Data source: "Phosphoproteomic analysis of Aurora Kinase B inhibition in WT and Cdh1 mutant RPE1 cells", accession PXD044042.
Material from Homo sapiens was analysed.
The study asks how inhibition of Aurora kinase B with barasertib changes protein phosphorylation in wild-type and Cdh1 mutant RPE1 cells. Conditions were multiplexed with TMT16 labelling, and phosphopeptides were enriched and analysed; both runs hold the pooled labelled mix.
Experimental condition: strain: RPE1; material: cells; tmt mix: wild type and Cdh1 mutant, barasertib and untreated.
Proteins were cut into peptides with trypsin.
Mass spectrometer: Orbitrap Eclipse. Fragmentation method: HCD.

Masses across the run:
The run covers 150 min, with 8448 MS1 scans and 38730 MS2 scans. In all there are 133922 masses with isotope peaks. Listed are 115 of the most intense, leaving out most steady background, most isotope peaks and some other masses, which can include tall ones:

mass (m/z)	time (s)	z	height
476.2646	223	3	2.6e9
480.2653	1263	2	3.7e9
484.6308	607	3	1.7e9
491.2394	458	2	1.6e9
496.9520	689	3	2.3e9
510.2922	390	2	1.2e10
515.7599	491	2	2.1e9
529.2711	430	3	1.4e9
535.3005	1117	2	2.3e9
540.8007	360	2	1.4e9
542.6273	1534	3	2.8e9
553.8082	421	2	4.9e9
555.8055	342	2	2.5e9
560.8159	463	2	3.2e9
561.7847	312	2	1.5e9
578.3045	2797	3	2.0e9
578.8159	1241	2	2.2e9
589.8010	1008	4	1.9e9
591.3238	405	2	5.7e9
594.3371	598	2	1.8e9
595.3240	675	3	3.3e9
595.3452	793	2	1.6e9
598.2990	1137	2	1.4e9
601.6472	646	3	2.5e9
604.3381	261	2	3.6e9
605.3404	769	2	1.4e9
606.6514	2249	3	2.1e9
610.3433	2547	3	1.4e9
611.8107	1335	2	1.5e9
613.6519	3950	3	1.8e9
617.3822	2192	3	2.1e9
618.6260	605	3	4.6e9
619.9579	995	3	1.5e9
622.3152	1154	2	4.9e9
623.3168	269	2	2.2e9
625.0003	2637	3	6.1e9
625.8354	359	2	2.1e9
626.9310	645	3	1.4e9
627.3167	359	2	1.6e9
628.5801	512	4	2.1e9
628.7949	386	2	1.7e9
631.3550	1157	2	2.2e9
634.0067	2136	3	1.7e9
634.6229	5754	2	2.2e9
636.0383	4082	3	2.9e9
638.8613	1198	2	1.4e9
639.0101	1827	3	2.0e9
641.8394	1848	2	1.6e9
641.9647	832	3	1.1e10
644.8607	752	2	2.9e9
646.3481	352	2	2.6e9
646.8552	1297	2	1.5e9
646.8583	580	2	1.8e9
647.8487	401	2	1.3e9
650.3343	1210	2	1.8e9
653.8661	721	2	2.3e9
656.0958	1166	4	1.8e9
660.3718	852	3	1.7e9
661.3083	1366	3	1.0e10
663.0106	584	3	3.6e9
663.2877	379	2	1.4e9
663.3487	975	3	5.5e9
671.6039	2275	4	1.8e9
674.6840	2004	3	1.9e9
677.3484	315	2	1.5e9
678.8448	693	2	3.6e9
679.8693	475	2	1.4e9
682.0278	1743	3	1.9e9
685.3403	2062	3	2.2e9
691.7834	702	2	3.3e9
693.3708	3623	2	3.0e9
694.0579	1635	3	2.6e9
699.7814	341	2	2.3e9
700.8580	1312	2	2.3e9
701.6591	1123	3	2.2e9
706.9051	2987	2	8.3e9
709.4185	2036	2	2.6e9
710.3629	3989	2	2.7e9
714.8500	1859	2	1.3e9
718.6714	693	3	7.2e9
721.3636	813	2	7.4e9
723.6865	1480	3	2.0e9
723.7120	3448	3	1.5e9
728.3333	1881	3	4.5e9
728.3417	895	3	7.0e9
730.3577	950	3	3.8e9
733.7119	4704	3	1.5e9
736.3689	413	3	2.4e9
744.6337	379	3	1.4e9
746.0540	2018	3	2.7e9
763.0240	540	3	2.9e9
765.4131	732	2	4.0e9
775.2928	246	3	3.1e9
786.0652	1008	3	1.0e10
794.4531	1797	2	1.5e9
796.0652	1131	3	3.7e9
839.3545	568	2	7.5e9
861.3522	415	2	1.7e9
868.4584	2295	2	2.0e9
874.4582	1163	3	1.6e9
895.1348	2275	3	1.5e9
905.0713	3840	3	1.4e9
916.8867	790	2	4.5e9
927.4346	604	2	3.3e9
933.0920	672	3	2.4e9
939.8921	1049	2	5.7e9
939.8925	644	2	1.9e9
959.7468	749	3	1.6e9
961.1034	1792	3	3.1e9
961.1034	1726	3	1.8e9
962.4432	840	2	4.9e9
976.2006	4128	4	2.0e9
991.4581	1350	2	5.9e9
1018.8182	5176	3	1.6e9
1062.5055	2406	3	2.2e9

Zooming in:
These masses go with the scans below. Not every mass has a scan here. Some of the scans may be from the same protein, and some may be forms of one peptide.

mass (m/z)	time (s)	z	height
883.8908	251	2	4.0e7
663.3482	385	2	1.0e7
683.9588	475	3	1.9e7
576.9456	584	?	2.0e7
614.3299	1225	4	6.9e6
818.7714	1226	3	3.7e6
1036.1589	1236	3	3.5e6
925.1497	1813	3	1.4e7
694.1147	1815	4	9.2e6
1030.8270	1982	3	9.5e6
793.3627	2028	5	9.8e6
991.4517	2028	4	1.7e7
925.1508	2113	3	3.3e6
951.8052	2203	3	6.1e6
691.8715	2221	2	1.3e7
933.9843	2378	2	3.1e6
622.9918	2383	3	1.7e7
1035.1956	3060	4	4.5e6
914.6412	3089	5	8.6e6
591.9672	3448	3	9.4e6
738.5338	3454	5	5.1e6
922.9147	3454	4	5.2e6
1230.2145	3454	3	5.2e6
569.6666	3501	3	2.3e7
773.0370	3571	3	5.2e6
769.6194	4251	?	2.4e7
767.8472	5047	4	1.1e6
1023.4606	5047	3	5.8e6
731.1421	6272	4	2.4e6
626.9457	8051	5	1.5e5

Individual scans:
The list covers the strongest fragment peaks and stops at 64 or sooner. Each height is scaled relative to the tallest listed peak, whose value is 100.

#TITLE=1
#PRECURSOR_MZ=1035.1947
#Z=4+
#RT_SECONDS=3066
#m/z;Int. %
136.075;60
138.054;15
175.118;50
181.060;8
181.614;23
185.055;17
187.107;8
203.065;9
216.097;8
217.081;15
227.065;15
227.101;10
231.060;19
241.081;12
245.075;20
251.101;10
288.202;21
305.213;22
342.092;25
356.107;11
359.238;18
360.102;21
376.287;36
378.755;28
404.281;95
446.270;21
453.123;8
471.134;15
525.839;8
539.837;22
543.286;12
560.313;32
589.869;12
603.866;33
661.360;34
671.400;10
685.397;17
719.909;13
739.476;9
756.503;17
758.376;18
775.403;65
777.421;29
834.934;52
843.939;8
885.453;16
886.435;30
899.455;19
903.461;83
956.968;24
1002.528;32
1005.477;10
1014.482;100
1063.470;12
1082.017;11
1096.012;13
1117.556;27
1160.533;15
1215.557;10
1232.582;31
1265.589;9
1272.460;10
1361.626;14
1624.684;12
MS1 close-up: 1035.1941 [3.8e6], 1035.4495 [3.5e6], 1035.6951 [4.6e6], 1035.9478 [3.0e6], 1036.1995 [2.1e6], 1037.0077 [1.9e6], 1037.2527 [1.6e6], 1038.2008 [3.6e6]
Peaks accounted for:
136.075,immonium Y
175.118,y1
203.065,internal DD-CO
216.097,internal NT
217.081,internal DE-CO
227.065,internal DE-H2O
231.060,internal DD
245.075,internal DE
288.202,y2
305.213,tag ion
342.092,internal DDE-H2O
359.238,y3
360.102,internal DDE
376.287,a1
378.755,b4²⁺
404.281,b1
446.270,y4
539.837,b7²⁺
543.286,y5-NH3
560.313,y5
603.866,b8²⁺
661.360,y6
685.397,b9²⁺
719.909,b10-H3PO4²⁺
739.476,b4-NH3
756.503,b4
758.376,y7-NH3
775.403,y7
777.421,b11-H3PO4²⁺
834.934,b12-H3PO4²⁺
885.453,y8-H2O
886.435,y8-NH3
899.455,b13-H3PO4²⁺
903.461,y8
956.968,b14-H3PO4²⁺
1002.528,y9
1014.482,b15-H3PO4²⁺
1063.470,b15²⁺
1096.012,b16-H3PO4²⁺
1117.556,y10
1160.533,b17-H3PO4²⁺
1215.557,y11-NH3
1232.582,y11
1361.626,y12
Assignment: [+304.2071]-VPVRPPQQYS[+79.9663]DDEDDYEDDEEDDVQNTNSALR
Est. probability: 0.99
From: Ubiquitin carboxyl-terminal hydrolase BAP1 (BAP1, Q92560)

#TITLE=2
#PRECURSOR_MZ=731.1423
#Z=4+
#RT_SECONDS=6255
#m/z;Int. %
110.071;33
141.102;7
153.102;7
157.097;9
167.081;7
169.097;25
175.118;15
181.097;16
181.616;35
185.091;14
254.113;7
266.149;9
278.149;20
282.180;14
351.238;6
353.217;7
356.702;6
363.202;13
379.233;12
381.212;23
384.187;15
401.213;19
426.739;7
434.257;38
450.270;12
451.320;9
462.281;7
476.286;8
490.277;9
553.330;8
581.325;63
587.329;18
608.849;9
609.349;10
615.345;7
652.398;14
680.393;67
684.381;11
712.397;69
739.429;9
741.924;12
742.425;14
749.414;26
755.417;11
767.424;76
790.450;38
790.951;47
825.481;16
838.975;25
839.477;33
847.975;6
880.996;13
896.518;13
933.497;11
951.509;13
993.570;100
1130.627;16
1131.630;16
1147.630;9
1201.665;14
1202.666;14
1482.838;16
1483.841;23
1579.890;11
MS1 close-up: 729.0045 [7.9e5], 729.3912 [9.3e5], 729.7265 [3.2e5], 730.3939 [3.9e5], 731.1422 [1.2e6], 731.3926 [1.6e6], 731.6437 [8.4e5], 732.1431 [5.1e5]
Peaks accounted for:
110.071,immonium H
141.102,internal PA-CO
157.097,internal SP-CO
167.081,internal SP-H2O
169.097,internal PA
175.118,y1
185.091,internal SP
266.149,internal PPA
282.180,internal PAI
353.217,internal PAIA
356.702,y6²⁺
363.202,internal PPPA
379.233,internal PPAI
384.187,y3-NH3
401.213,y3
434.257,b1
450.270,internal PPAIA
476.286,internal PPPAI
490.277,internal PAIAH
553.330,a2
581.325,b2
587.329,internal PPAIAH
615.345,y5
652.398,a3
680.393,b3
712.397,y6
739.429,a4
741.924,y14²⁺
742.425,y14²⁺ 13C
749.414,b4-H2O
767.424,b4
790.450,y15²⁺
790.951,y15²⁺ 13C
825.481,y7
838.975,y16²⁺
839.477,y16²⁺ 13C
896.518,y8
933.497,b6-H2O
951.509,b6
993.570,y9
1130.627,y10
1131.630,y10 13C
1147.630,b8-H3PO4
1201.665,y11
1202.666,y11 13C
1482.838,y14
1483.841,y14 13C
1579.890,y15
Assignment: [+304.2071]-EFVSPSLT[+79.9663]PPPAIAHPALPTIPER
Est. probability: 0.95
From: Unconventional prefoldin RPB5 interactor 1 (URI1, O94763)

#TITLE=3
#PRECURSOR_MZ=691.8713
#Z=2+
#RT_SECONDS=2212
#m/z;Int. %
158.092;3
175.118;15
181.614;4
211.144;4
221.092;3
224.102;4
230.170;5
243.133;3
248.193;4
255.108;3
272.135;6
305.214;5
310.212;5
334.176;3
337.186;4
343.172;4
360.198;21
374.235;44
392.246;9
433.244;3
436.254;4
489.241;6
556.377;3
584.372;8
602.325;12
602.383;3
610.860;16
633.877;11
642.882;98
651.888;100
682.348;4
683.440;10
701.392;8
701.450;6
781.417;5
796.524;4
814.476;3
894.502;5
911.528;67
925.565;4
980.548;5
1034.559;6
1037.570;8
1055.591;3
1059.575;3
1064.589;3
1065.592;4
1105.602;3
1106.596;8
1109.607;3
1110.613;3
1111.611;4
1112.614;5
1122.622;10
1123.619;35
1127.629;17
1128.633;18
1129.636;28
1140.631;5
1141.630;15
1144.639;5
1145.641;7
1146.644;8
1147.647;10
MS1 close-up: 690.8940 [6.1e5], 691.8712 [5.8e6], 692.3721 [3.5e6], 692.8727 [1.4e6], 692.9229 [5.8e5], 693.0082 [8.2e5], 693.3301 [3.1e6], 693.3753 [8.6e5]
Peaks accounted for:
158.092,y1-NH3
175.118,y1
272.135,y2-NH3
305.214,tag ion
310.212,internal PLV
343.172,y3-NH3
360.198,y3
489.241,y4
584.372,b3-H3PO4
602.325,y5
642.882,precursor-H3PO4²⁺
682.348,b3
683.440,b4-H3PO4
701.392,y6
781.417,b4
796.524,b5-H3PO4
814.476,y7
894.502,b5
911.528,y8
925.565,b6-H3PO4
Assignment: [+304.2071]-S[+79.9663]PLVLEANR
Est. probability: 0.99
From: Ubiquitin carboxyl-terminal hydrolase BAP1 (BAP1, Q92560)

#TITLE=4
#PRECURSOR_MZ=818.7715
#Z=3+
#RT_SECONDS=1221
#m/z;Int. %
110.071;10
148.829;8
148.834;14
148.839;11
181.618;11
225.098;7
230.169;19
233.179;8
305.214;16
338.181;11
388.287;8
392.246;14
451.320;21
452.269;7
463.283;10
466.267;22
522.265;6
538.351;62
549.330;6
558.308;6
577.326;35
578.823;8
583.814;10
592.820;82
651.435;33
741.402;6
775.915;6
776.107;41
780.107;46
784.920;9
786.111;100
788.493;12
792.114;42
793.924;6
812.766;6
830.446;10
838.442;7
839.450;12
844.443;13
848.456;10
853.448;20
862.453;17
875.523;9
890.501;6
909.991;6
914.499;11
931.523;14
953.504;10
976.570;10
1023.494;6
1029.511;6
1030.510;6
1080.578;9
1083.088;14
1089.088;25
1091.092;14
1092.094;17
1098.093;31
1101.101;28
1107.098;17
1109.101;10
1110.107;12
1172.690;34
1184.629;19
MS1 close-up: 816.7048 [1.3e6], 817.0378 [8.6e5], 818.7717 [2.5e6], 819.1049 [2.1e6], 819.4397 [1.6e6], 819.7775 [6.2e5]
Peaks accounted for:
110.071,immonium H
225.098,internal SH
305.214,tag ion
338.181,internal SHI
392.246,b1
451.320,y1
463.283,b2
466.267,b6²⁺
522.265,internal PVTSH
538.351,y2
549.330,a3
558.308,b8²⁺
577.326,b3
592.820,b9-H3PO4²⁺
651.435,y3
741.402,b12-H3PO4²⁺
784.920,b13-H3PO4²⁺
786.111,precursor-H3PO4³⁺
788.493,y4
812.766,precursor-H2O³⁺
853.448,b14-H3PO4²⁺
875.523,y5
890.501,y14-H3PO4²⁺
909.991,b15-H3PO4²⁺
914.499,b6-NH3
931.523,b6
953.504,b16-H3PO4²⁺
976.570,y6
1172.690,y8
1184.629,b9-H3PO4
Assignment: [+304.2071]-SANPTRPSS[+79.9663]PVTSHISK[+304.2071]
Est. probability: 0.98
From: Ubiquitin carboxyl-terminal hydrolase BAP1 (BAP1, Q92560)

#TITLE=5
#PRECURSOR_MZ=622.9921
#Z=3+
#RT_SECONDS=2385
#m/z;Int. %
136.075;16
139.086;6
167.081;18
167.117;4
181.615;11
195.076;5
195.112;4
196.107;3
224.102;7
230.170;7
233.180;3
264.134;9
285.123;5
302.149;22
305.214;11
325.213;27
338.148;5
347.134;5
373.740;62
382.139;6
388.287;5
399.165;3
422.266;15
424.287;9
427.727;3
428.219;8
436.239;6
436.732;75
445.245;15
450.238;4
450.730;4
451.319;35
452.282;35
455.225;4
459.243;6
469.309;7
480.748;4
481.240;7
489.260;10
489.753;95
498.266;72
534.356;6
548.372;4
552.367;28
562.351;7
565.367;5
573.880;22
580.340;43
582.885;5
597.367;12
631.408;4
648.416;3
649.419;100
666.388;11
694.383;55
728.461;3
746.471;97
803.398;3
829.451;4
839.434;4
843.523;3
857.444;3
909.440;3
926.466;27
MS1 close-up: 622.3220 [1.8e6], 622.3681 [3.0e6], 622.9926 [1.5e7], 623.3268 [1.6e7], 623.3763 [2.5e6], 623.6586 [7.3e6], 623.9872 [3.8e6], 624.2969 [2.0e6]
Peaks accounted for:
136.075,immonium Y
167.117,internal PP-CO
195.112,internal PP
305.214,tag ion
325.213,y3²⁺
373.740,y4²⁺
422.266,y5²⁺
424.287,a1
451.319,y1
452.282,b1
534.356,y2-H2O
552.367,y2
580.340,b2
631.408,y3-H2O
649.419,y3
666.388,a3
694.383,b3
728.461,y4-H2O
746.471,y4
829.451,a4
839.434,b4-H2O
843.523,y5
857.444,b4
926.466,b5-H3PO4
Assignment: [+304.2071]-FQNYS[+79.9663]PPPTK[+304.2071]
Est. probability: 0.99
From: E3 ubiquitin-protein ligase SH3RF2 (SH3RF2, Q8TEC5)

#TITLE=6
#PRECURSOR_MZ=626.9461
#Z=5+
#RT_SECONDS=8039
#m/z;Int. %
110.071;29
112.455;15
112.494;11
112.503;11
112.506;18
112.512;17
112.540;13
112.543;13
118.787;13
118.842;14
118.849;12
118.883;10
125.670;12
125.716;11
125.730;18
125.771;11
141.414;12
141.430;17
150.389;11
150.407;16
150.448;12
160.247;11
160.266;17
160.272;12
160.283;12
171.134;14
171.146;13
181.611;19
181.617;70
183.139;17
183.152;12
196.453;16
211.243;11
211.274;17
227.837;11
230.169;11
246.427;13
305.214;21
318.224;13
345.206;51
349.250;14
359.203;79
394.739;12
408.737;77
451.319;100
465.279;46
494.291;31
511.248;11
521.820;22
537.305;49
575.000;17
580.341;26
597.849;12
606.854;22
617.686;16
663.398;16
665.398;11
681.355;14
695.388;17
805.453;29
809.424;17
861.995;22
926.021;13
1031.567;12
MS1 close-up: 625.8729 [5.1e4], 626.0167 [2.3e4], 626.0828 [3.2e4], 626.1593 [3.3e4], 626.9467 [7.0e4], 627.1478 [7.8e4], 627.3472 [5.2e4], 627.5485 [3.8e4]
Peaks accounted for:
110.071,immonium H
305.214,tag ion
359.203,b3²⁺
408.737,b4²⁺
451.319,y1
465.279,b5²⁺
494.291,b10³⁺
521.820,b6²⁺
537.305,b11³⁺
575.000,b12³⁺
580.341,b2
606.854,b8-H2O²⁺
617.686,b13³⁺
663.398,b9-H2O²⁺
695.388,y3
805.453,b11²⁺
809.424,y4
861.995,b12²⁺
926.021,b13²⁺
1031.567,b15-H2O²⁺
Assignment: [+304.2071]-QFHVLLSTIHELQQTLENDEK[+304.2071]
Est. probability: 0.99
From: THO complex subunit 7 (THOC7, Q6I9Y2)

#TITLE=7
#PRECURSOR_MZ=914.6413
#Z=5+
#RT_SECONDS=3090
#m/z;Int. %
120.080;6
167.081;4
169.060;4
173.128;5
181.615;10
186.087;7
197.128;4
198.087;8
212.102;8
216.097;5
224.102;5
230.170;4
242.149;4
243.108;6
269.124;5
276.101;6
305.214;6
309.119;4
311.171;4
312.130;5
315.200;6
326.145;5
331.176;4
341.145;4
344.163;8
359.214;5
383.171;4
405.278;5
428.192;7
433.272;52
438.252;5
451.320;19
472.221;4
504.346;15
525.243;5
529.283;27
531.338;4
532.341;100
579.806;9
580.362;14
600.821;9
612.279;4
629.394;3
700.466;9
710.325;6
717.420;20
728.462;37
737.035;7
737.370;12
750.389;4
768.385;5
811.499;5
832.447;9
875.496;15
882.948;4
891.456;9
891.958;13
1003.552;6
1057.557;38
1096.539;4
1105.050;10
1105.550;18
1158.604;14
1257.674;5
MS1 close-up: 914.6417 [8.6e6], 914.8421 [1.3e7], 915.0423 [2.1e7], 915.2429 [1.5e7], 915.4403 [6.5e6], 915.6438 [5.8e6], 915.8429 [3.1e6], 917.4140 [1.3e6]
Peaks accounted for:
120.080,immonium F
186.087,internal QG
197.128,internal VP
198.087,internal SQ-H2O
212.102,internal PGG
216.097,internal SQ
242.149,internal IQ
243.108,internal QN
276.101,internal M[+15.9949]Q
305.214,tag ion
341.145,internal PQD
344.163,internal PVM[+15.9949]
359.214,y3²⁺
405.278,a1
433.272,b1
451.320,y1
472.221,internal PVM[+15.9949]Q
504.346,a2
525.243,internal PGQNQ
529.283,y6²⁺
532.341,b2
579.806,y7²⁺
580.362,y2
629.394,b3
700.466,a4
717.420,y3
728.462,b4
750.389,y10²⁺
811.499,b5-CH4SO
832.447,y4
875.496,b5
882.948,y13-NH3²⁺
891.456,y13²⁺
891.958,y13²⁺ 13C
1003.552,b6
1057.557,y6
1105.050,y18-H3PO4²⁺
1105.550,y18-H3PO4²⁺ 13C
1158.604,y7
1257.674,y8
Assignment: [+304.2071]-QVPVM[+15.9949]QGTGMQGASIQGGSQPGGFS[+79.9663]PGQNQVTPQDHEK[+304.2071]
Est. probability: 0.65
Could also be: [+304.2071]-QVPVM[+15.9949]QGT[+79.9663]GMQGASIQGGSQPGGFSPGQNQVTPQDHEK[+304.2071] (0.20)
From: Cleavage stimulation factor subunit 2 (CSTF2, P33240)

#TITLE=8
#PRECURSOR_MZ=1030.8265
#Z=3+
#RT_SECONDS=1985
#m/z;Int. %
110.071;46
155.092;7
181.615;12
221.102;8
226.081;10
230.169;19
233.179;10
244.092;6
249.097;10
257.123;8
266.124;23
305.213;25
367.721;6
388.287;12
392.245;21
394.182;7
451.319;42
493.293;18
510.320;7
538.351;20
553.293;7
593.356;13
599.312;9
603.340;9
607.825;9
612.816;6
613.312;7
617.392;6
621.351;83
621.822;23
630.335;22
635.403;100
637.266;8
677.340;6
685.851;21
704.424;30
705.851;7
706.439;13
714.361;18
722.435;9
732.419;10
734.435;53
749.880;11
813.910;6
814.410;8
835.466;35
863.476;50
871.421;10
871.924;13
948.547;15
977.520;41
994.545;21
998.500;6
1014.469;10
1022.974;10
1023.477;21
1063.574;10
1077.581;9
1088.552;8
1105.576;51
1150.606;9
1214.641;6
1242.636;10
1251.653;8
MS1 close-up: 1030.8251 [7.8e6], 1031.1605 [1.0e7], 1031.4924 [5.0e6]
Peaks accounted for:
110.071,immonium H
226.081,internal EN-H2O
244.092,internal EN
257.123,internal QGA
266.124,internal QH
305.213,tag ion
392.245,b1
394.182,internal QHQ
451.319,y1
493.293,b2
538.351,y2
593.356,a3
603.340,b3-H2O
612.816,b8-H2O²⁺
613.312,b8-NH3²⁺
617.392,y3-H2O
621.351,b3
621.822,b8²⁺
635.403,y3
677.340,b9-NH3²⁺
685.851,b9²⁺
704.424,y4-H3PO4
705.851,b10-NH3²⁺
706.439,a4
714.361,b10²⁺
734.435,b4
749.880,b11²⁺
813.910,b12²⁺
814.410,b12²⁺ 13C
835.466,y5-H3PO4
863.476,b5
871.421,b13²⁺
871.924,b13²⁺ 13C
948.547,y6-H3PO4
977.520,b6
1014.469,b16-NH3²⁺
1022.974,b16²⁺
1023.477,b16²⁺ 13C
1063.574,y7-H3PO4
1077.581,a7
1088.552,b7-NH3
1105.576,b7
1150.606,y8-H3PO4
1214.641,a8
1242.636,b8
1251.653,y9-H3PO4
Assignment: [+304.2071]-STQIENQHQGAQDTSDLMS[+79.9663]PSK[+304.2071]
Est. probability: 0.99
From: Integrator complex subunit 10 (INTS10, Q9NVR2)

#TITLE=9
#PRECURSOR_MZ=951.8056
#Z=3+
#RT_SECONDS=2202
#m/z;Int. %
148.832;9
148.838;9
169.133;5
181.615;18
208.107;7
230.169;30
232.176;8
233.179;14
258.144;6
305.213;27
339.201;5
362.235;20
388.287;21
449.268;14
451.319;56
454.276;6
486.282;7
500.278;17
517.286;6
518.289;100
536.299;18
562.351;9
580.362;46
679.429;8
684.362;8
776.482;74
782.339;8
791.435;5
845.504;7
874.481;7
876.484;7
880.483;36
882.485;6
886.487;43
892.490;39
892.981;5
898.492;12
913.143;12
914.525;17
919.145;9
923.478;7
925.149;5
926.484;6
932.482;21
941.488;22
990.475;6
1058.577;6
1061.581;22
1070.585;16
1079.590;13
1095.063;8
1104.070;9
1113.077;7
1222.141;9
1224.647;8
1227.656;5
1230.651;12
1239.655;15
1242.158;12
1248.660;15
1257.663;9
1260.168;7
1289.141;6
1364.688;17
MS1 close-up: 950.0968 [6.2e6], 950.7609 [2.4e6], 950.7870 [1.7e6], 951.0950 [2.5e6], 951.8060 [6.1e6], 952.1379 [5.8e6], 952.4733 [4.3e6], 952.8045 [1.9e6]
Peaks accounted for:
305.213,tag ion
339.201,internal PIQ
362.235,b1
449.268,b2
451.319,y1
454.276,internal PSIR
486.282,b7-H3PO4²⁺
518.289,b3-H3PO4
562.351,y2-H2O
580.362,y2
679.429,y3
776.482,y4
782.339,b5-H2O
791.435,b13-H3PO4²⁺
845.504,y5-H3PO4
919.145,precursor-H3PO4³⁺
990.475,b17-H3PO4²⁺
1070.585,y18-H3PO4²⁺
Assignment: [+304.2071]-GSS[+79.9663]PSIRPIQGSQGSSS[+79.9663]PVEK[+304.2071]
Est. probability: 0.65
Could also be: [+304.2071]-GSSPS[+79.9663]IRPIQGSQGSSS[+79.9663]PVEK[+304.2071] (0.15); [+304.2071]-GSS[+79.9663]PSIRPIQGSQGSS[+79.9663]SPVEK[+304.2071] (0.05); [+304.2071]-GSS[+79.9663]PSIRPIQGSQGS[+79.9663]SSPVEK[+304.2071] (0.05)
From: Ubiquitin carboxyl-terminal hydrolase BAP1 (BAP1, Q92560)

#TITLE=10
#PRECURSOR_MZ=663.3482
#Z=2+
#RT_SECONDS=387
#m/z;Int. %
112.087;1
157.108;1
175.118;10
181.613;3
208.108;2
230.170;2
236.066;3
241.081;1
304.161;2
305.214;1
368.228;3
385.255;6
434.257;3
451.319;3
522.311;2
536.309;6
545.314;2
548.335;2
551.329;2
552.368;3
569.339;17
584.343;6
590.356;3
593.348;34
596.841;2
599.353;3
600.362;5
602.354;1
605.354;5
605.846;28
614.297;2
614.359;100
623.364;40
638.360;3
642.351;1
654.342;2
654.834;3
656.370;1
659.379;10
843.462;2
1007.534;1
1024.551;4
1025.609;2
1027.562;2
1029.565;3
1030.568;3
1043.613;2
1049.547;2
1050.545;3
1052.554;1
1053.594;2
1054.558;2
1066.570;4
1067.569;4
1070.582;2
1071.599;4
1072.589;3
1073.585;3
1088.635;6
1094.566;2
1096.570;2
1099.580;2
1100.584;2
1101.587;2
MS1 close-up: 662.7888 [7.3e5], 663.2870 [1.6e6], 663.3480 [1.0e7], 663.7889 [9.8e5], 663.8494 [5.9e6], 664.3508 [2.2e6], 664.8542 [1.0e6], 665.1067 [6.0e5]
Peaks accounted for:
112.087,immonium R-NH3
157.108,y1-H2O
175.118,y1
305.214,tag ion
368.228,y3-NH3
385.255,y3
434.257,b1
551.329,y5-H2O
569.339,y5
590.356,b2
614.359,precursor-H3PO4²⁺
638.360,y6-H3PO4
654.342,precursor-H2O²⁺
654.834,precursor-NH3²⁺
659.379,b3-H3PO4
843.462,b5-H3PO4
1053.594,b7-H3PO4
Assignment: [+304.2071]-ERS[+79.9663]PSPLR
Est. probability: 0.95
From: Calcium-regulated heat-stable protein 1 (CARHSP1, Q9Y2V2)

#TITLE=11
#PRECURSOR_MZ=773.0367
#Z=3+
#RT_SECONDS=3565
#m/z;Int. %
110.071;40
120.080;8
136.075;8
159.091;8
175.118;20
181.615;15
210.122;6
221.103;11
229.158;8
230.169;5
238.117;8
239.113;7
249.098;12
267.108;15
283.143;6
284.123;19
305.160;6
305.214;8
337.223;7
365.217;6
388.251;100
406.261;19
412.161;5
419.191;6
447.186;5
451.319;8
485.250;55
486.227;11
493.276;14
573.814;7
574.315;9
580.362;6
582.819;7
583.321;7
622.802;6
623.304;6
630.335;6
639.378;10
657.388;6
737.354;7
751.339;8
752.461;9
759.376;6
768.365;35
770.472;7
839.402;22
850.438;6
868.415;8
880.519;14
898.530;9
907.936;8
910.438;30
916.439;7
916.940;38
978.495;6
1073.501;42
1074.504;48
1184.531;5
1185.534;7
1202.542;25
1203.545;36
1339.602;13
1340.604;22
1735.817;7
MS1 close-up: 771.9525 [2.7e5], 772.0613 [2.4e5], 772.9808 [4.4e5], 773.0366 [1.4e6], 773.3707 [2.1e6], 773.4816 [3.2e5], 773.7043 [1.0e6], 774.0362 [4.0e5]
Peaks accounted for:
110.071,immonium H
120.080,immonium F
136.075,immonium Y
175.118,y1
239.113,internal HE-CO
249.098,internal HE-H2O
267.108,internal HE
284.123,internal PAD
305.160,y2-NH3
305.214,tag ion
365.217,internal PPGL
447.186,internal PADY
485.250,y3
486.227,b1
493.276,internal PPGLQ
573.814,b8-H3PO4²⁺
574.315,b8-H3PO4²⁺ 13C
622.802,b8²⁺
623.304,b8²⁺ 13C
630.335,internal PPGLQH
639.378,b4-H3PO4
737.354,b4
751.339,y6-NH3
752.461,b5-H3PO4
768.365,y6
839.402,y7
850.438,b5
880.519,b6-H3PO4
910.438,y8
916.439,y16²⁺
978.495,b6
1073.501,y9
1074.504,y9 13C
1184.531,y10-H2O
1185.534,y10-H2O 13C
1202.542,y10
1203.545,y10 13C
1339.602,y11
1340.604,y11 13C
Assignment: [+304.2071]-T[+79.9663]PPGLQHEYAAPADYFR
Est. probability: 0.99
From: Nucleoporin p58/p45 (NUP58, Q9BVL2)

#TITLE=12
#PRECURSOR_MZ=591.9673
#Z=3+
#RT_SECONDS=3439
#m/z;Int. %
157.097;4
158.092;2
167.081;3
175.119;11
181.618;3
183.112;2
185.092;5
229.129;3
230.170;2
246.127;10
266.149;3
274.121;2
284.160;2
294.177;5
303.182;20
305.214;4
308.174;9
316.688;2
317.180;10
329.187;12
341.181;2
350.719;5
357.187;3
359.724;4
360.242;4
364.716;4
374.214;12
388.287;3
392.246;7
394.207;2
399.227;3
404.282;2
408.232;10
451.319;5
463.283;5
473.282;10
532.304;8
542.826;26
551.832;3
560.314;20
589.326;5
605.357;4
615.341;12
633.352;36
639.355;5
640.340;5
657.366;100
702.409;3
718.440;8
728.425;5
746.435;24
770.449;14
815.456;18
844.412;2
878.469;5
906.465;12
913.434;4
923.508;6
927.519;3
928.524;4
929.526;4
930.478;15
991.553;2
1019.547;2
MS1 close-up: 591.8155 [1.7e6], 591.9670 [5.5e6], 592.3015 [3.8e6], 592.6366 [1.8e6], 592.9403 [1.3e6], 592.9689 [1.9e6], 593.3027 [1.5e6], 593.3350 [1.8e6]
Peaks accounted for: nothing assigned
Assignment: no peptide assigned

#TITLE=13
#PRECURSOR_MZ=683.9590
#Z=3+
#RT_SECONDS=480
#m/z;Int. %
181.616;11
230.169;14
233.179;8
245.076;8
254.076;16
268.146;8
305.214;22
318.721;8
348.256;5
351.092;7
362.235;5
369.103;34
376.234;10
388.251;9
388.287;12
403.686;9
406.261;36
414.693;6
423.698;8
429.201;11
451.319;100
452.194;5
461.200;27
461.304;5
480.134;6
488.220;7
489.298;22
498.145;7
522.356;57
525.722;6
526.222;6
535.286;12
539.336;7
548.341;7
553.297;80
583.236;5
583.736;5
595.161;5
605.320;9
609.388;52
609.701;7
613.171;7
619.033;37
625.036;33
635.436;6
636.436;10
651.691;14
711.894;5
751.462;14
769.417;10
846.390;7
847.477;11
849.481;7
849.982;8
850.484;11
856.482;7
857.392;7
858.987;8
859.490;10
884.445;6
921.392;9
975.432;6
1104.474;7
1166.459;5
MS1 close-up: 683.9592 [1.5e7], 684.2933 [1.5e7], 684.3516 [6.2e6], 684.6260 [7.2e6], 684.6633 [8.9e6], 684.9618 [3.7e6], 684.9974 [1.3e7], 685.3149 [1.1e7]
Peaks accounted for:
305.214,tag ion
406.261,b1
451.319,y1
489.298,b2-CH4SO
522.356,y2
535.286,b2-H2O
553.297,b2
609.388,y3
769.417,y4
884.445,y5
Assignment: [+304.2071]-TM[+15.9949]SS[+79.9663]DDEDC[+57.0215]SAK[+304.2071]
Est. probability: 0.55
Could also be: [+304.2071]-TM[+15.9949]S[+79.9663]SDDEDC[+57.0215]SAK[+304.2071] (0.40)
From: Integrator complex subunit 10 (INTS10, Q9NVR2)

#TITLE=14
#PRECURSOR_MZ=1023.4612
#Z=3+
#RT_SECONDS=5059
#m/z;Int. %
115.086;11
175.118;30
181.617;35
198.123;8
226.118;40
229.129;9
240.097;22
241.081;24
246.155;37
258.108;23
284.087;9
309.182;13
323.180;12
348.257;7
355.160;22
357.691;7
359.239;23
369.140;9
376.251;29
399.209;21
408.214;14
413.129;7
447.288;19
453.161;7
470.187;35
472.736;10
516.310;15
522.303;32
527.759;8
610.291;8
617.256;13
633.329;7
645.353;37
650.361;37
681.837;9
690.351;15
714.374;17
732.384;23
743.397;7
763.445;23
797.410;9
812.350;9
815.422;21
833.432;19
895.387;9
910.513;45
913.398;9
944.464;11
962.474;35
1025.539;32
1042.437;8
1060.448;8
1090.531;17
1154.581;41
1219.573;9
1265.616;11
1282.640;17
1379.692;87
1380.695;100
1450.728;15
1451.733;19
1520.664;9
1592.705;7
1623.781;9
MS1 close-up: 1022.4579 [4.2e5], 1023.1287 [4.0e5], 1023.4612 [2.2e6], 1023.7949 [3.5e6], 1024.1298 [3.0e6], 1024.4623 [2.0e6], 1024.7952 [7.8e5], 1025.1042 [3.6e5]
Peaks accounted for:
175.118,y1
198.123,internal PQ-CO
226.118,internal PQ
229.129,y2-NH3
240.097,internal EQ-H2O
246.155,y2
258.108,internal EQ
348.257,a1
355.160,internal PQE
359.239,y3
376.251,b1
447.288,b2
470.187,internal PQED
516.310,b3-H3PO4
522.303,y4
617.256,internal PQEDF
633.329,y5-NH3
645.353,b4-H3PO4
650.361,y5
681.837,y11-NH3²⁺
690.351,y11²⁺
732.384,b5-H3PO4
763.445,y6
812.350,b5-H2O
833.432,b6-H3PO4
910.513,y7
913.398,b6-H2O
962.474,b7-H3PO4
1025.539,y8
1042.437,b7-H2O
1060.448,b7
1090.531,b8-H3PO4
1154.581,y9
1219.573,b9-H3PO4
1265.616,y10-NH3
1282.640,y10
1379.692,y11
1380.695,y11 13C
1450.728,y12
1451.733,y12 13C
1520.664,b12-H3PO4
Assignment: [+304.2071]-AAS[+79.9663]ESTEQEEGDAPQEDFIQYIAR
Est. probability: 0.99
From: Voltage-dependent calcium channel beta subunit-associated regulatory protein (CBARP, Q8N350)

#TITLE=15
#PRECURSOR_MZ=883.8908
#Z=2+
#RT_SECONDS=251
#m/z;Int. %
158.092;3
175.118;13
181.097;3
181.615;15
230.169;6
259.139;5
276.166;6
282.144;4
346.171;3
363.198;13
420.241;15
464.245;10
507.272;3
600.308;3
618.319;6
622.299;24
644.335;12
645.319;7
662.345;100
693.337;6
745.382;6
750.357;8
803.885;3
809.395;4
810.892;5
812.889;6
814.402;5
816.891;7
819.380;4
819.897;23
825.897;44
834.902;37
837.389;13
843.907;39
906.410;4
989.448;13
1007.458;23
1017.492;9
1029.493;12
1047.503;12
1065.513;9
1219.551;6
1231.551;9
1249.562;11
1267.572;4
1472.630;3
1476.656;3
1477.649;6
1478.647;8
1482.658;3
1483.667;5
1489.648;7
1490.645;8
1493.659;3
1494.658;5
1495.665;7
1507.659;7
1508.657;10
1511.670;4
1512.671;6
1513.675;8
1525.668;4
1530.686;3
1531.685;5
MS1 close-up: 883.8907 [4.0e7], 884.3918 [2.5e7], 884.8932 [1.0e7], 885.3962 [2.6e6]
Peaks accounted for:
158.092,y1-NH3
175.118,y1
259.139,y2-NH3
276.166,y2
346.171,y3-NH3
363.198,y3
420.241,b1
464.245,y4
507.272,b2
622.299,b3
644.335,y6-H2O
645.319,y6-NH3
662.345,y6
693.337,b4
745.382,y7-H3PO4
750.357,b5
809.395,a6
819.380,b6-H2O
834.902,precursor-H3PO4²⁺
837.389,b6
906.410,b7-H2O
1007.458,b8-H3PO4
1047.503,y11-H3PO4
1249.562,y13-H3PO4
Assignment: [+304.2071]-DSDAGSST[+79.9663]PTTSTR
Est. probability: 0.95
From: SWI/SNF-related matrix-associated actin-dependent regulator of chromatin subfamily A member 4 (SMARCA4, P51532)

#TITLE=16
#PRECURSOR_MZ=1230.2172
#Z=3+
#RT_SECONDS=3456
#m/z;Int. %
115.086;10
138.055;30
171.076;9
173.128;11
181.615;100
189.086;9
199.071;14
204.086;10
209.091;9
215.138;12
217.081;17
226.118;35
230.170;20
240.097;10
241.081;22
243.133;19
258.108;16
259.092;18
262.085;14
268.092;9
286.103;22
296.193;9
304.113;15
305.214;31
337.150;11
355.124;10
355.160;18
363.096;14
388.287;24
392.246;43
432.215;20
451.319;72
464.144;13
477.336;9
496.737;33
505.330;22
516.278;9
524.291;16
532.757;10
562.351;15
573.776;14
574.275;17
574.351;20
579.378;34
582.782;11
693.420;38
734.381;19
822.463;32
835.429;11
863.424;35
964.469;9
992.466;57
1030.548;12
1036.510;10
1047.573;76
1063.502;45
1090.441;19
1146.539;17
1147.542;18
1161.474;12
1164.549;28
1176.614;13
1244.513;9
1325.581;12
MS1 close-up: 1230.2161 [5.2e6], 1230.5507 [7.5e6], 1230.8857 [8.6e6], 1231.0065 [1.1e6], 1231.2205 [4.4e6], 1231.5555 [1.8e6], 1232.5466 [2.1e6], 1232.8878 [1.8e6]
Peaks accounted for:
171.076,internal TS-H2O
189.086,internal TS
199.071,internal DT-H2O
215.138,internal LE-CO
217.081,internal DT
226.118,internal PQ
240.097,internal QE-H2O
241.081,internal EE-H2O
243.133,internal LE
258.108,internal QE
259.092,internal EE
262.085,internal TC[+57.0215]
286.103,internal SDT-H2O
304.113,internal SDT
305.214,tag ion
337.150,internal EPQ-H2O
355.160,internal EPQ
363.096,internal C[+57.0215]SD
392.246,b1
451.319,y1
464.144,internal TC[+57.0215]SD
477.336,a2
505.330,b2
524.291,y6²⁺
562.351,y2-NH3
574.351,b3-H3PO4
579.378,y2
693.420,y3
734.381,b4-H3PO4
822.463,y4
863.424,b5-H3PO4
992.466,b6-H3PO4
1030.548,y6-NH3
1047.573,y6
1063.502,b7-H3PO4
1090.441,b6
1161.474,b7
1164.549,b8-H3PO4
1176.614,y7
1244.513,b8-H2O
Assignment: [+304.2071]-SIS[+79.9663]C[+57.0215]EEATC[+57.0215]SDTSESILEEEPQENQK[+304.2071]
Est. probability: 0.99
From: Unconventional prefoldin RPB5 interactor 1 (URI1, O94763)

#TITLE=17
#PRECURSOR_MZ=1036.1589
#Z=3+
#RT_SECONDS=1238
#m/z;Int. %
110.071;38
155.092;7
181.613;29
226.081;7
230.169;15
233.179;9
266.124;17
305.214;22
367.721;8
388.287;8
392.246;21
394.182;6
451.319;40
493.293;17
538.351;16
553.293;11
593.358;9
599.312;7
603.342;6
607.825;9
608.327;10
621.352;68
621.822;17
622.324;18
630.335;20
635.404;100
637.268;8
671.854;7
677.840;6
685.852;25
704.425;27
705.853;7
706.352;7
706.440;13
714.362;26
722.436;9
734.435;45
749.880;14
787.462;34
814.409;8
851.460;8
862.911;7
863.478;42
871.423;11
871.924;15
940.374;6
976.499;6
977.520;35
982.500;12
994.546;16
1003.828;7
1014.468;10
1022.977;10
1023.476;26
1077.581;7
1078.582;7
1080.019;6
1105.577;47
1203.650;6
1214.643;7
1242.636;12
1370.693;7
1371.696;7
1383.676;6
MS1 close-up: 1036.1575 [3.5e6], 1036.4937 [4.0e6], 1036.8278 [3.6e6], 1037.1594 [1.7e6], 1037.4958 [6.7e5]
Compared with scan 8, this peptide measures about 16.00 Da heavier. Shared peaks include that scan's b9²⁺, b10²⁺, b11²⁺, b13²⁺, b16²⁺, y1, y2 and y3.
Peaks accounted for:
110.071,immonium H
266.124,internal QH
305.214,tag ion
392.246,b1
394.182,internal QHQ
451.319,y1
493.293,b2
538.351,y2
593.358,a3
603.342,b3-H2O
621.352,b3
621.822,b8²⁺
622.324,b8²⁺ 13C
635.404,y3
685.852,b9²⁺
704.425,y4-H3PO4
705.853,b10-NH3²⁺
706.352,b10-NH3²⁺ 13C
706.440,a4
714.362,b10²⁺
734.435,b4
749.880,b11²⁺
851.460,y5-H3PO4
862.911,b13-NH3²⁺
863.478,b5
871.423,b13²⁺
871.924,b13²⁺ 13C
977.520,b6
1014.468,b16-NH3²⁺
1022.977,b16²⁺
1077.581,a7
1078.582,a7 13C
1105.577,b7
1214.643,a8
1242.636,b8
1370.693,b9
1371.696,b9 13C
Assignment: [+304.2071]-STQIENQHQGAQDTSDLM[+15.9949]S[+79.9663]PSK[+304.2071]
Est. probability: 0.95
From: Integrator complex subunit 10 (INTS10, Q9NVR2)

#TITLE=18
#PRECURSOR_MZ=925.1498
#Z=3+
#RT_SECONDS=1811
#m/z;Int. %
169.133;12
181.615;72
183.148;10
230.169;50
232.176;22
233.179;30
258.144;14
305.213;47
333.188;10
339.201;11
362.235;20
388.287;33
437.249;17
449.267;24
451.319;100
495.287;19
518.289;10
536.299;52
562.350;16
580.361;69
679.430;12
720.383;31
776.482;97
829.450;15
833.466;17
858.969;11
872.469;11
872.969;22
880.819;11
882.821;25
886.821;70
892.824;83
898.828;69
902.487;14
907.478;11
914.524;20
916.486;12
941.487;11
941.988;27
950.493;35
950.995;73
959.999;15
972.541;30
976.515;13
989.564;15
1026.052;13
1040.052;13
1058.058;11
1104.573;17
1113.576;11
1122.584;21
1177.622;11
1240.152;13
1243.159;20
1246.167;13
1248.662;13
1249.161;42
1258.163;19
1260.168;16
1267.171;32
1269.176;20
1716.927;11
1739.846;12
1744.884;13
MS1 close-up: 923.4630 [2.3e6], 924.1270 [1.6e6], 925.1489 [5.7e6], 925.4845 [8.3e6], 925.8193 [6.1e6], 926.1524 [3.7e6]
Peaks accounted for:
305.213,tag ion
339.201,internal PIQ
362.235,b1
449.267,b2
451.319,y1
495.287,b7²⁺
518.289,b3-H2O
536.299,b3
562.350,y2-H2O
580.361,y2
679.430,y3
720.383,b5
776.482,y4
833.466,b6
872.469,b15²⁺
872.969,b15²⁺ 13C
907.478,b16-NH3²⁺
950.493,b17-H3PO4²⁺
950.995,b17-H3PO4²⁺ 13C
972.541,b7-NH3
989.564,b7
Assignment: [+304.2071]-GSSPSIRPIQGSQGSSS[+79.9663]PVEK[+304.2071]
Est. probability: 0.85
Could also be: [+304.2071]-GSSPSIRPIQGSQGSS[+79.9663]SPVEK[+304.2071] (0.10)
From: Ubiquitin carboxyl-terminal hydrolase BAP1 (BAP1, Q92560)

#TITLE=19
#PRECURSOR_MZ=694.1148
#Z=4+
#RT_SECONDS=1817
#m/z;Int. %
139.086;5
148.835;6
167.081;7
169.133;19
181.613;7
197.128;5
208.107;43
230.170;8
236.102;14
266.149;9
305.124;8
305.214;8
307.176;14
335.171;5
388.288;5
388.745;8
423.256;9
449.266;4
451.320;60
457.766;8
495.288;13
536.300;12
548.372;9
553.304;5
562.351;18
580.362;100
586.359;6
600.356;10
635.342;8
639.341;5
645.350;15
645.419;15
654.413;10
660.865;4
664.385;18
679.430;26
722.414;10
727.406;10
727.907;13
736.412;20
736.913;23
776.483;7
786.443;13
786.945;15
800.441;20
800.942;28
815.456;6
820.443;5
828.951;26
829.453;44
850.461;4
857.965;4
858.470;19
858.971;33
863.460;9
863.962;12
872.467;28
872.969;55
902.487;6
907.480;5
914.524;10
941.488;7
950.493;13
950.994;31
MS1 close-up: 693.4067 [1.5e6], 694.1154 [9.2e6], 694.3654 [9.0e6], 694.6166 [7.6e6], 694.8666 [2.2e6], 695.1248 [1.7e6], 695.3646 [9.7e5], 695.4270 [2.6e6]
The same neutral mass as scan 18, in a different charge state and at about the same time. The peaks in common include that scan's b2, b3, b7²⁺, b15²⁺, y1, y2, y3 and y4.
Peaks accounted for:
169.133,internal PV-CO
197.128,internal PV
305.214,tag ion
388.745,y4²⁺
423.256,y5-H3PO4²⁺
449.266,b2
451.320,y1
495.288,b7²⁺
536.300,b3
562.351,y2-H2O
580.362,y2
600.356,b9²⁺
664.385,b10²⁺
679.430,y3
727.406,b12-H2O²⁺
727.907,b12-H2O²⁺ 13C
736.412,b12²⁺
736.913,b12²⁺ 13C
776.483,y4
800.441,b13²⁺
800.942,b13²⁺ 13C
815.456,b6-H2O
820.443,b14-NH3²⁺
828.951,b14²⁺
829.453,b14²⁺ 13C
863.460,b15-H2O²⁺
863.962,b15-NH3²⁺
872.467,b15²⁺
872.969,b15²⁺ 13C
950.493,b17-H3PO4²⁺
Assignment: [+304.2071]-GSSPSIRPIQGSQGSSS[+79.9663]PVEK[+304.2071]
Est. probability: 0.90
From: Ubiquitin carboxyl-terminal hydrolase BAP1 (BAP1, Q92560)

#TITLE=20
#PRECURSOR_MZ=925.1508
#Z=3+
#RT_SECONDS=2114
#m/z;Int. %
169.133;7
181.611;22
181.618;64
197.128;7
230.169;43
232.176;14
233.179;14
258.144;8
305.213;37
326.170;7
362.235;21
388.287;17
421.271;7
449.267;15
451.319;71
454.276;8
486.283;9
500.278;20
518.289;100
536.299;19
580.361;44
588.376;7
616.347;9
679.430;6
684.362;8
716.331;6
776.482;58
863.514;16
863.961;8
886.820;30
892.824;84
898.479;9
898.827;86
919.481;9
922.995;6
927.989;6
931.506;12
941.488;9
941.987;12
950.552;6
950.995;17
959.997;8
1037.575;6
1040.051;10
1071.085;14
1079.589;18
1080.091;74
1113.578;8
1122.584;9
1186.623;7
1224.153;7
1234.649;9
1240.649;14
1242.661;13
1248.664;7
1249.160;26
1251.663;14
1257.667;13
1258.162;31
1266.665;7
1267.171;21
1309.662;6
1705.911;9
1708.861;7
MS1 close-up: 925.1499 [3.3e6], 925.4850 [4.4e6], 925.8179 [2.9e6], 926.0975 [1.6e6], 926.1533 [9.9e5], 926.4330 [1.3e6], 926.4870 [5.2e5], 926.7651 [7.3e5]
The same neutral mass as scan 19, at another charge, but 5 min later. A modification may sit on another residue here, which would move the fragments between the two sites. Recurring here: that scan's b2, y1, y2, y3 and y4.
Peaks accounted for:
305.213,tag ion
326.170,internal PVE
362.235,b1
421.271,a2
449.267,b2
451.319,y1
454.276,internal PSIR
486.283,b7-H3PO4²⁺
518.289,b3-H3PO4
580.361,y2
679.430,y3
776.482,y4
863.514,y5
919.481,precursor-NH3³⁺
950.552,y6
1037.575,y7
1071.085,y18-NH3²⁺
1079.589,y18²⁺
Assignment: [+304.2071]-GSS[+79.9663]PSIRPIQGSQGSSSPVEK[+304.2071]
Est. probability: 0.60
Could also be: [+304.2071]-GSSPS[+79.9663]IRPIQGSQGSSSPVEK[+304.2071] (0.35)
From: Ubiquitin carboxyl-terminal hydrolase BAP1 (BAP1, Q92560)

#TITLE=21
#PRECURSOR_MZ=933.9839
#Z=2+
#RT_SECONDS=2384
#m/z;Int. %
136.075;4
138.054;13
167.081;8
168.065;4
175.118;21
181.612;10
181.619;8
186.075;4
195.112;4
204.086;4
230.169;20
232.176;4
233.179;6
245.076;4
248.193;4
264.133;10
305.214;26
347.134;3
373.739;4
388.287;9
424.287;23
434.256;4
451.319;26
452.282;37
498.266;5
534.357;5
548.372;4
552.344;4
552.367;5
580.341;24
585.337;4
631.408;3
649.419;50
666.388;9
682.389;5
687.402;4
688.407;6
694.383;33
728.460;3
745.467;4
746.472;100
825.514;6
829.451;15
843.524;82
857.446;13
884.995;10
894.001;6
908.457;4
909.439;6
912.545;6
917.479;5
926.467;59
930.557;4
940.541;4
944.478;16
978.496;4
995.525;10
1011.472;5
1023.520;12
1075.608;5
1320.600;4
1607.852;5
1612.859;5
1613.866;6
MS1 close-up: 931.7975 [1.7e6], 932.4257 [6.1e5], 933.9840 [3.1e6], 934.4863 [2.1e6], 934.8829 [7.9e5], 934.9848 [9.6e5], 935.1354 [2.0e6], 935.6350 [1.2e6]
Same neutral mass as scan 5, in a different charge state and at about the same time. Recurring here: scan 5's b2, b3, b4, y1, y2, y3, y4 and y5.
Peaks accounted for:
136.075,immonium Y
195.112,internal PP
305.214,tag ion
424.287,a1
451.319,y1
452.282,b1
534.357,y2-H2O
552.344,a2
552.367,y2
580.341,b2
631.408,y3-H2O
649.419,y3
666.388,a3
694.383,b3
728.460,y4-H2O
746.472,y4
825.514,y5-H2O
829.451,a4
843.524,y5
857.446,b4
884.995,precursor-H3PO4²⁺
912.545,y6-H3PO4
926.467,b5-H3PO4
1023.520,b6-H3PO4
1075.608,y7-H3PO4
Assignment: [+304.2071]-FQNYS[+79.9663]PPPTK[+304.2071]
Est. probability: 0.99
From: E3 ubiquitin-protein ligase SH3RF2 (SH3RF2, Q8TEC5)

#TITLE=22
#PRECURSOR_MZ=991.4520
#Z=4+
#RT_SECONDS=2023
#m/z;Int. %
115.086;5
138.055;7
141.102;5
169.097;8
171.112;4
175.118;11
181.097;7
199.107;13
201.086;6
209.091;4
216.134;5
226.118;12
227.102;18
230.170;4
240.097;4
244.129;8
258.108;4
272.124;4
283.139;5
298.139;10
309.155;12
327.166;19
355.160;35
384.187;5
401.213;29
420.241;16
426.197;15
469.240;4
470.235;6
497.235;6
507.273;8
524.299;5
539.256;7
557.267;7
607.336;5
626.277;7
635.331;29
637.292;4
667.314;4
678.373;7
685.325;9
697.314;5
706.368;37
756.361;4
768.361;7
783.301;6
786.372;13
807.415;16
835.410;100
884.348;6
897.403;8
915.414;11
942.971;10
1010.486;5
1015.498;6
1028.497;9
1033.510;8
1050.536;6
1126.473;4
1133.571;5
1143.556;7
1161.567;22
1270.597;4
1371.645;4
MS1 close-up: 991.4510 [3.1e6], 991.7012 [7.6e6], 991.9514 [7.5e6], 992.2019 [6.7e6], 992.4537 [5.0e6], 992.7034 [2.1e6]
Peaks accounted for:
141.102,internal AP-CO
169.097,internal AP
171.112,internal PT-CO
175.118,y1
181.097,internal PT-H2O
199.107,internal PT
201.086,internal AE
209.091,internal EP-H2O
226.118,internal QP
227.102,internal EP
240.097,internal EQ-H2O
258.108,internal EQ
272.124,internal AAE
283.139,internal GPQ
298.139,internal AEP
309.155,internal PTQ-H2O
327.166,internal PTQ
355.160,internal QPE
384.187,y3-NH3
401.213,y3
420.241,b1
426.197,internal QAEP
470.235,y4-H3PO4
497.235,internal PEQAA
507.273,b2
557.267,y5-H3PO4
607.336,a3
626.277,internal PEQAAE
635.331,b3
678.373,a4
685.325,y7-H3PO4
706.368,b4
783.301,y7
786.372,y8-H3PO4
807.415,a5
835.410,b5
884.348,y8
915.414,y9-H3PO4
1015.498,b7-H2O
1028.497,y10-H3PO4
1033.510,b7
1126.473,y10
1133.571,a8
1143.556,b8-H2O
1161.567,b8
1270.597,y12-H3PO4
1371.645,y13-H3PO4
Assignment: [+304.2071]-DSQAEPTQPEQAAEAPAEGGPQTNQLETGASS[+79.9663]PER
Est. probability: 0.95
From: Zinc finger and BTB domain-containing protein 20 (ZBTB20, Q9HC78)

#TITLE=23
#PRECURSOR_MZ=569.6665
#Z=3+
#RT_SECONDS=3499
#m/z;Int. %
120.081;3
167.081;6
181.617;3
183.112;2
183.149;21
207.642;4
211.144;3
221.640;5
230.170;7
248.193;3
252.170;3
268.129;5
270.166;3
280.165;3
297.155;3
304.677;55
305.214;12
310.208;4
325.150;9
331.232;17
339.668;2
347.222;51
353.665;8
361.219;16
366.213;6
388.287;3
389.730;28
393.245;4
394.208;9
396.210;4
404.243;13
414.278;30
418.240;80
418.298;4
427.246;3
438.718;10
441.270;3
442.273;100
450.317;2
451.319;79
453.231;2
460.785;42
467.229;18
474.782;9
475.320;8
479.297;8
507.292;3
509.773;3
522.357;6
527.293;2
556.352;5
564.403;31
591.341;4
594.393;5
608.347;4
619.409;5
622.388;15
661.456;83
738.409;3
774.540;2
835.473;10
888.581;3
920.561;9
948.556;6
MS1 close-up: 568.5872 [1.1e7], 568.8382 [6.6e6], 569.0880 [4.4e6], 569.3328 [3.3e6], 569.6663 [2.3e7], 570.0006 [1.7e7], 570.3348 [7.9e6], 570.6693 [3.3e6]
Peaks accounted for:
183.149,internal LP-CO
211.144,internal LP
221.640,b1²⁺
270.166,b2²⁺
304.677,b3-H3PO4²⁺
305.214,tag ion
331.232,y3²⁺
353.665,b3²⁺
361.219,b4-H3PO4²⁺
389.730,b5-H3PO4²⁺
414.278,a1
418.240,b6-H3PO4²⁺
438.718,b5²⁺
442.273,b1
451.319,y1
467.229,b6²⁺
474.782,b7-H3PO4²⁺
564.403,y2
608.347,b3-H3PO4
661.456,y3
774.540,y4
835.473,b6-H3PO4
888.581,y6
948.556,b7-H3PO4
Assignment: [+304.2071]-HPS[+79.9663]LGGLPIK[+304.2071]
Est. probability: 0.99
From: Phospholipid-transporting ATPase VD (ATP10D, Q9P241)

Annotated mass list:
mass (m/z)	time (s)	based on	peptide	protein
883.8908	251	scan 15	[+304.2071]-DSDAGSST[+79.9663]PTTSTR	SMARCA4
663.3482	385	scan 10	[+304.2071]-ERS[+79.9663]PSPLR	CARHSP1
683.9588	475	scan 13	[+304.2071]-TM[+15.9949]SS[+79.9663]DDEDC[+57.0215]SAK[+304.2071] (site uncertain)	INTS10
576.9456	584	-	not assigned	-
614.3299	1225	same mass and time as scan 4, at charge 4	[+304.2071]-SANPTRPSS[+79.9663]PVTSHISK[+304.2071]	BAP1
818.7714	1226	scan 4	[+304.2071]-SANPTRPSS[+79.9663]PVTSHISK[+304.2071]	BAP1
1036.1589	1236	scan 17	[+304.2071]-STQIENQHQGAQDTSDLM[+15.9949]S[+79.9663]PSK[+304.2071]	INTS10
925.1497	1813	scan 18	[+304.2071]-GSSPSIRPIQGSQGSSS[+79.9663]PVEK[+304.2071] (site uncertain)	BAP1
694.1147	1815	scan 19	[+304.2071]-GSSPSIRPIQGSQGSSS[+79.9663]PVEK[+304.2071]	BAP1
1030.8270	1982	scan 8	[+304.2071]-STQIENQHQGAQDTSDLMS[+79.9663]PSK[+304.2071]	INTS10
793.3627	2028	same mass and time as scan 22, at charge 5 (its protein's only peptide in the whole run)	[+304.2071]-DSQAEPTQPEQAAEAPAEGGPQTNQLETGASS[+79.9663]PER	ZBTB20 (rests on one peptide)
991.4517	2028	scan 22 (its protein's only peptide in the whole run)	[+304.2071]-DSQAEPTQPEQAAEAPAEGGPQTNQLETGASS[+79.9663]PER	ZBTB20 (rests on one peptide)
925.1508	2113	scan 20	[+304.2071]-GSS[+79.9663]PSIRPIQGSQGSSSPVEK[+304.2071] (site uncertain)	BAP1
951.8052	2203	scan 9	[+304.2071]-GSS[+79.9663]PSIRPIQGSQGSSS[+79.9663]PVEK[+304.2071] (site uncertain)	BAP1
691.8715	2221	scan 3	[+304.2071]-S[+79.9663]PLVLEANR	BAP1
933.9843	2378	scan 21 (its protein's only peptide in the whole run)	[+304.2071]-FQNYS[+79.9663]PPPTK[+304.2071]	SH3RF2 (rests on one peptide)
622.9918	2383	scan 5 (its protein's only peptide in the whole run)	[+304.2071]-FQNYS[+79.9663]PPPTK[+304.2071]	SH3RF2 (rests on one peptide)
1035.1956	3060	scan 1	[+304.2071]-VPVRPPQQYS[+79.9663]DDEDDYEDDEEDDVQNTNSALR	BAP1
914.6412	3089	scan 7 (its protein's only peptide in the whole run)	[+304.2071]-QVPVM[+15.9949]QGTGMQGASIQGGSQPGGFS[+79.9663]PGQNQVTPQDHEK[+304.2071] (site uncertain)	CSTF2 (rests on one peptide)
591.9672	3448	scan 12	not assigned	-
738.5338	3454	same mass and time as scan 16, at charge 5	[+304.2071]-SIS[+79.9663]C[+57.0215]EEATC[+57.0215]SDTSESILEEEPQENQK[+304.2071]	URI1
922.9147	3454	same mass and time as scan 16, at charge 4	[+304.2071]-SIS[+79.9663]C[+57.0215]EEATC[+57.0215]SDTSESILEEEPQENQK[+304.2071]	URI1
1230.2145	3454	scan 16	[+304.2071]-SIS[+79.9663]C[+57.0215]EEATC[+57.0215]SDTSESILEEEPQENQK[+304.2071]	URI1
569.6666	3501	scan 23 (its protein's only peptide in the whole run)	[+304.2071]-HPS[+79.9663]LGGLPIK[+304.2071]	ATP10D (rests on one peptide)
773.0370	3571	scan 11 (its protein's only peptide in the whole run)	[+304.2071]-T[+79.9663]PPGLQHEYAAPADYFR	NUP58 (rests on one peptide)
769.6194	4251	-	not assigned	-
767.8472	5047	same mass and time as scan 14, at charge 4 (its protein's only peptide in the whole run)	[+304.2071]-AAS[+79.9663]ESTEQEEGDAPQEDFIQYIAR	CBARP (rests on one peptide)
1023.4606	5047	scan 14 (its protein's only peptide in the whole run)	[+304.2071]-AAS[+79.9663]ESTEQEEGDAPQEDFIQYIAR	CBARP (rests on one peptide)
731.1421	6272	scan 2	[+304.2071]-EFVSPSLT[+79.9663]PPPAIAHPALPTIPER	URI1
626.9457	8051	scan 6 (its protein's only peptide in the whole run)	[+304.2071]-QFHVLLSTIHELQQTLENDEK[+304.2071]	THOC7 (rests on one peptide)

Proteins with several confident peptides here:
- Scans 1, 3, 4, 9, 18, 19 and 20: 4 peptides of Ubiquitin carboxyl-terminal hydrolase BAP1 (BAP1, Q92560). These scans cover residues 292-300, 386-417, 513-529 and 581-601 of its 729 residues.
- Scans 2 and 16: 2 peptides of Unconventional prefoldin RPB5 interactor 1 (URI1, O94763). These scans cover residues 440-465 and 485-508 of its 535 residues.
- Scans 8, 13 and 17: 2 peptides of Integrator complex subunit 10 (INTS10, Q9NVR2). These scans cover residues 213-234 and 379-390 of its 710 residues.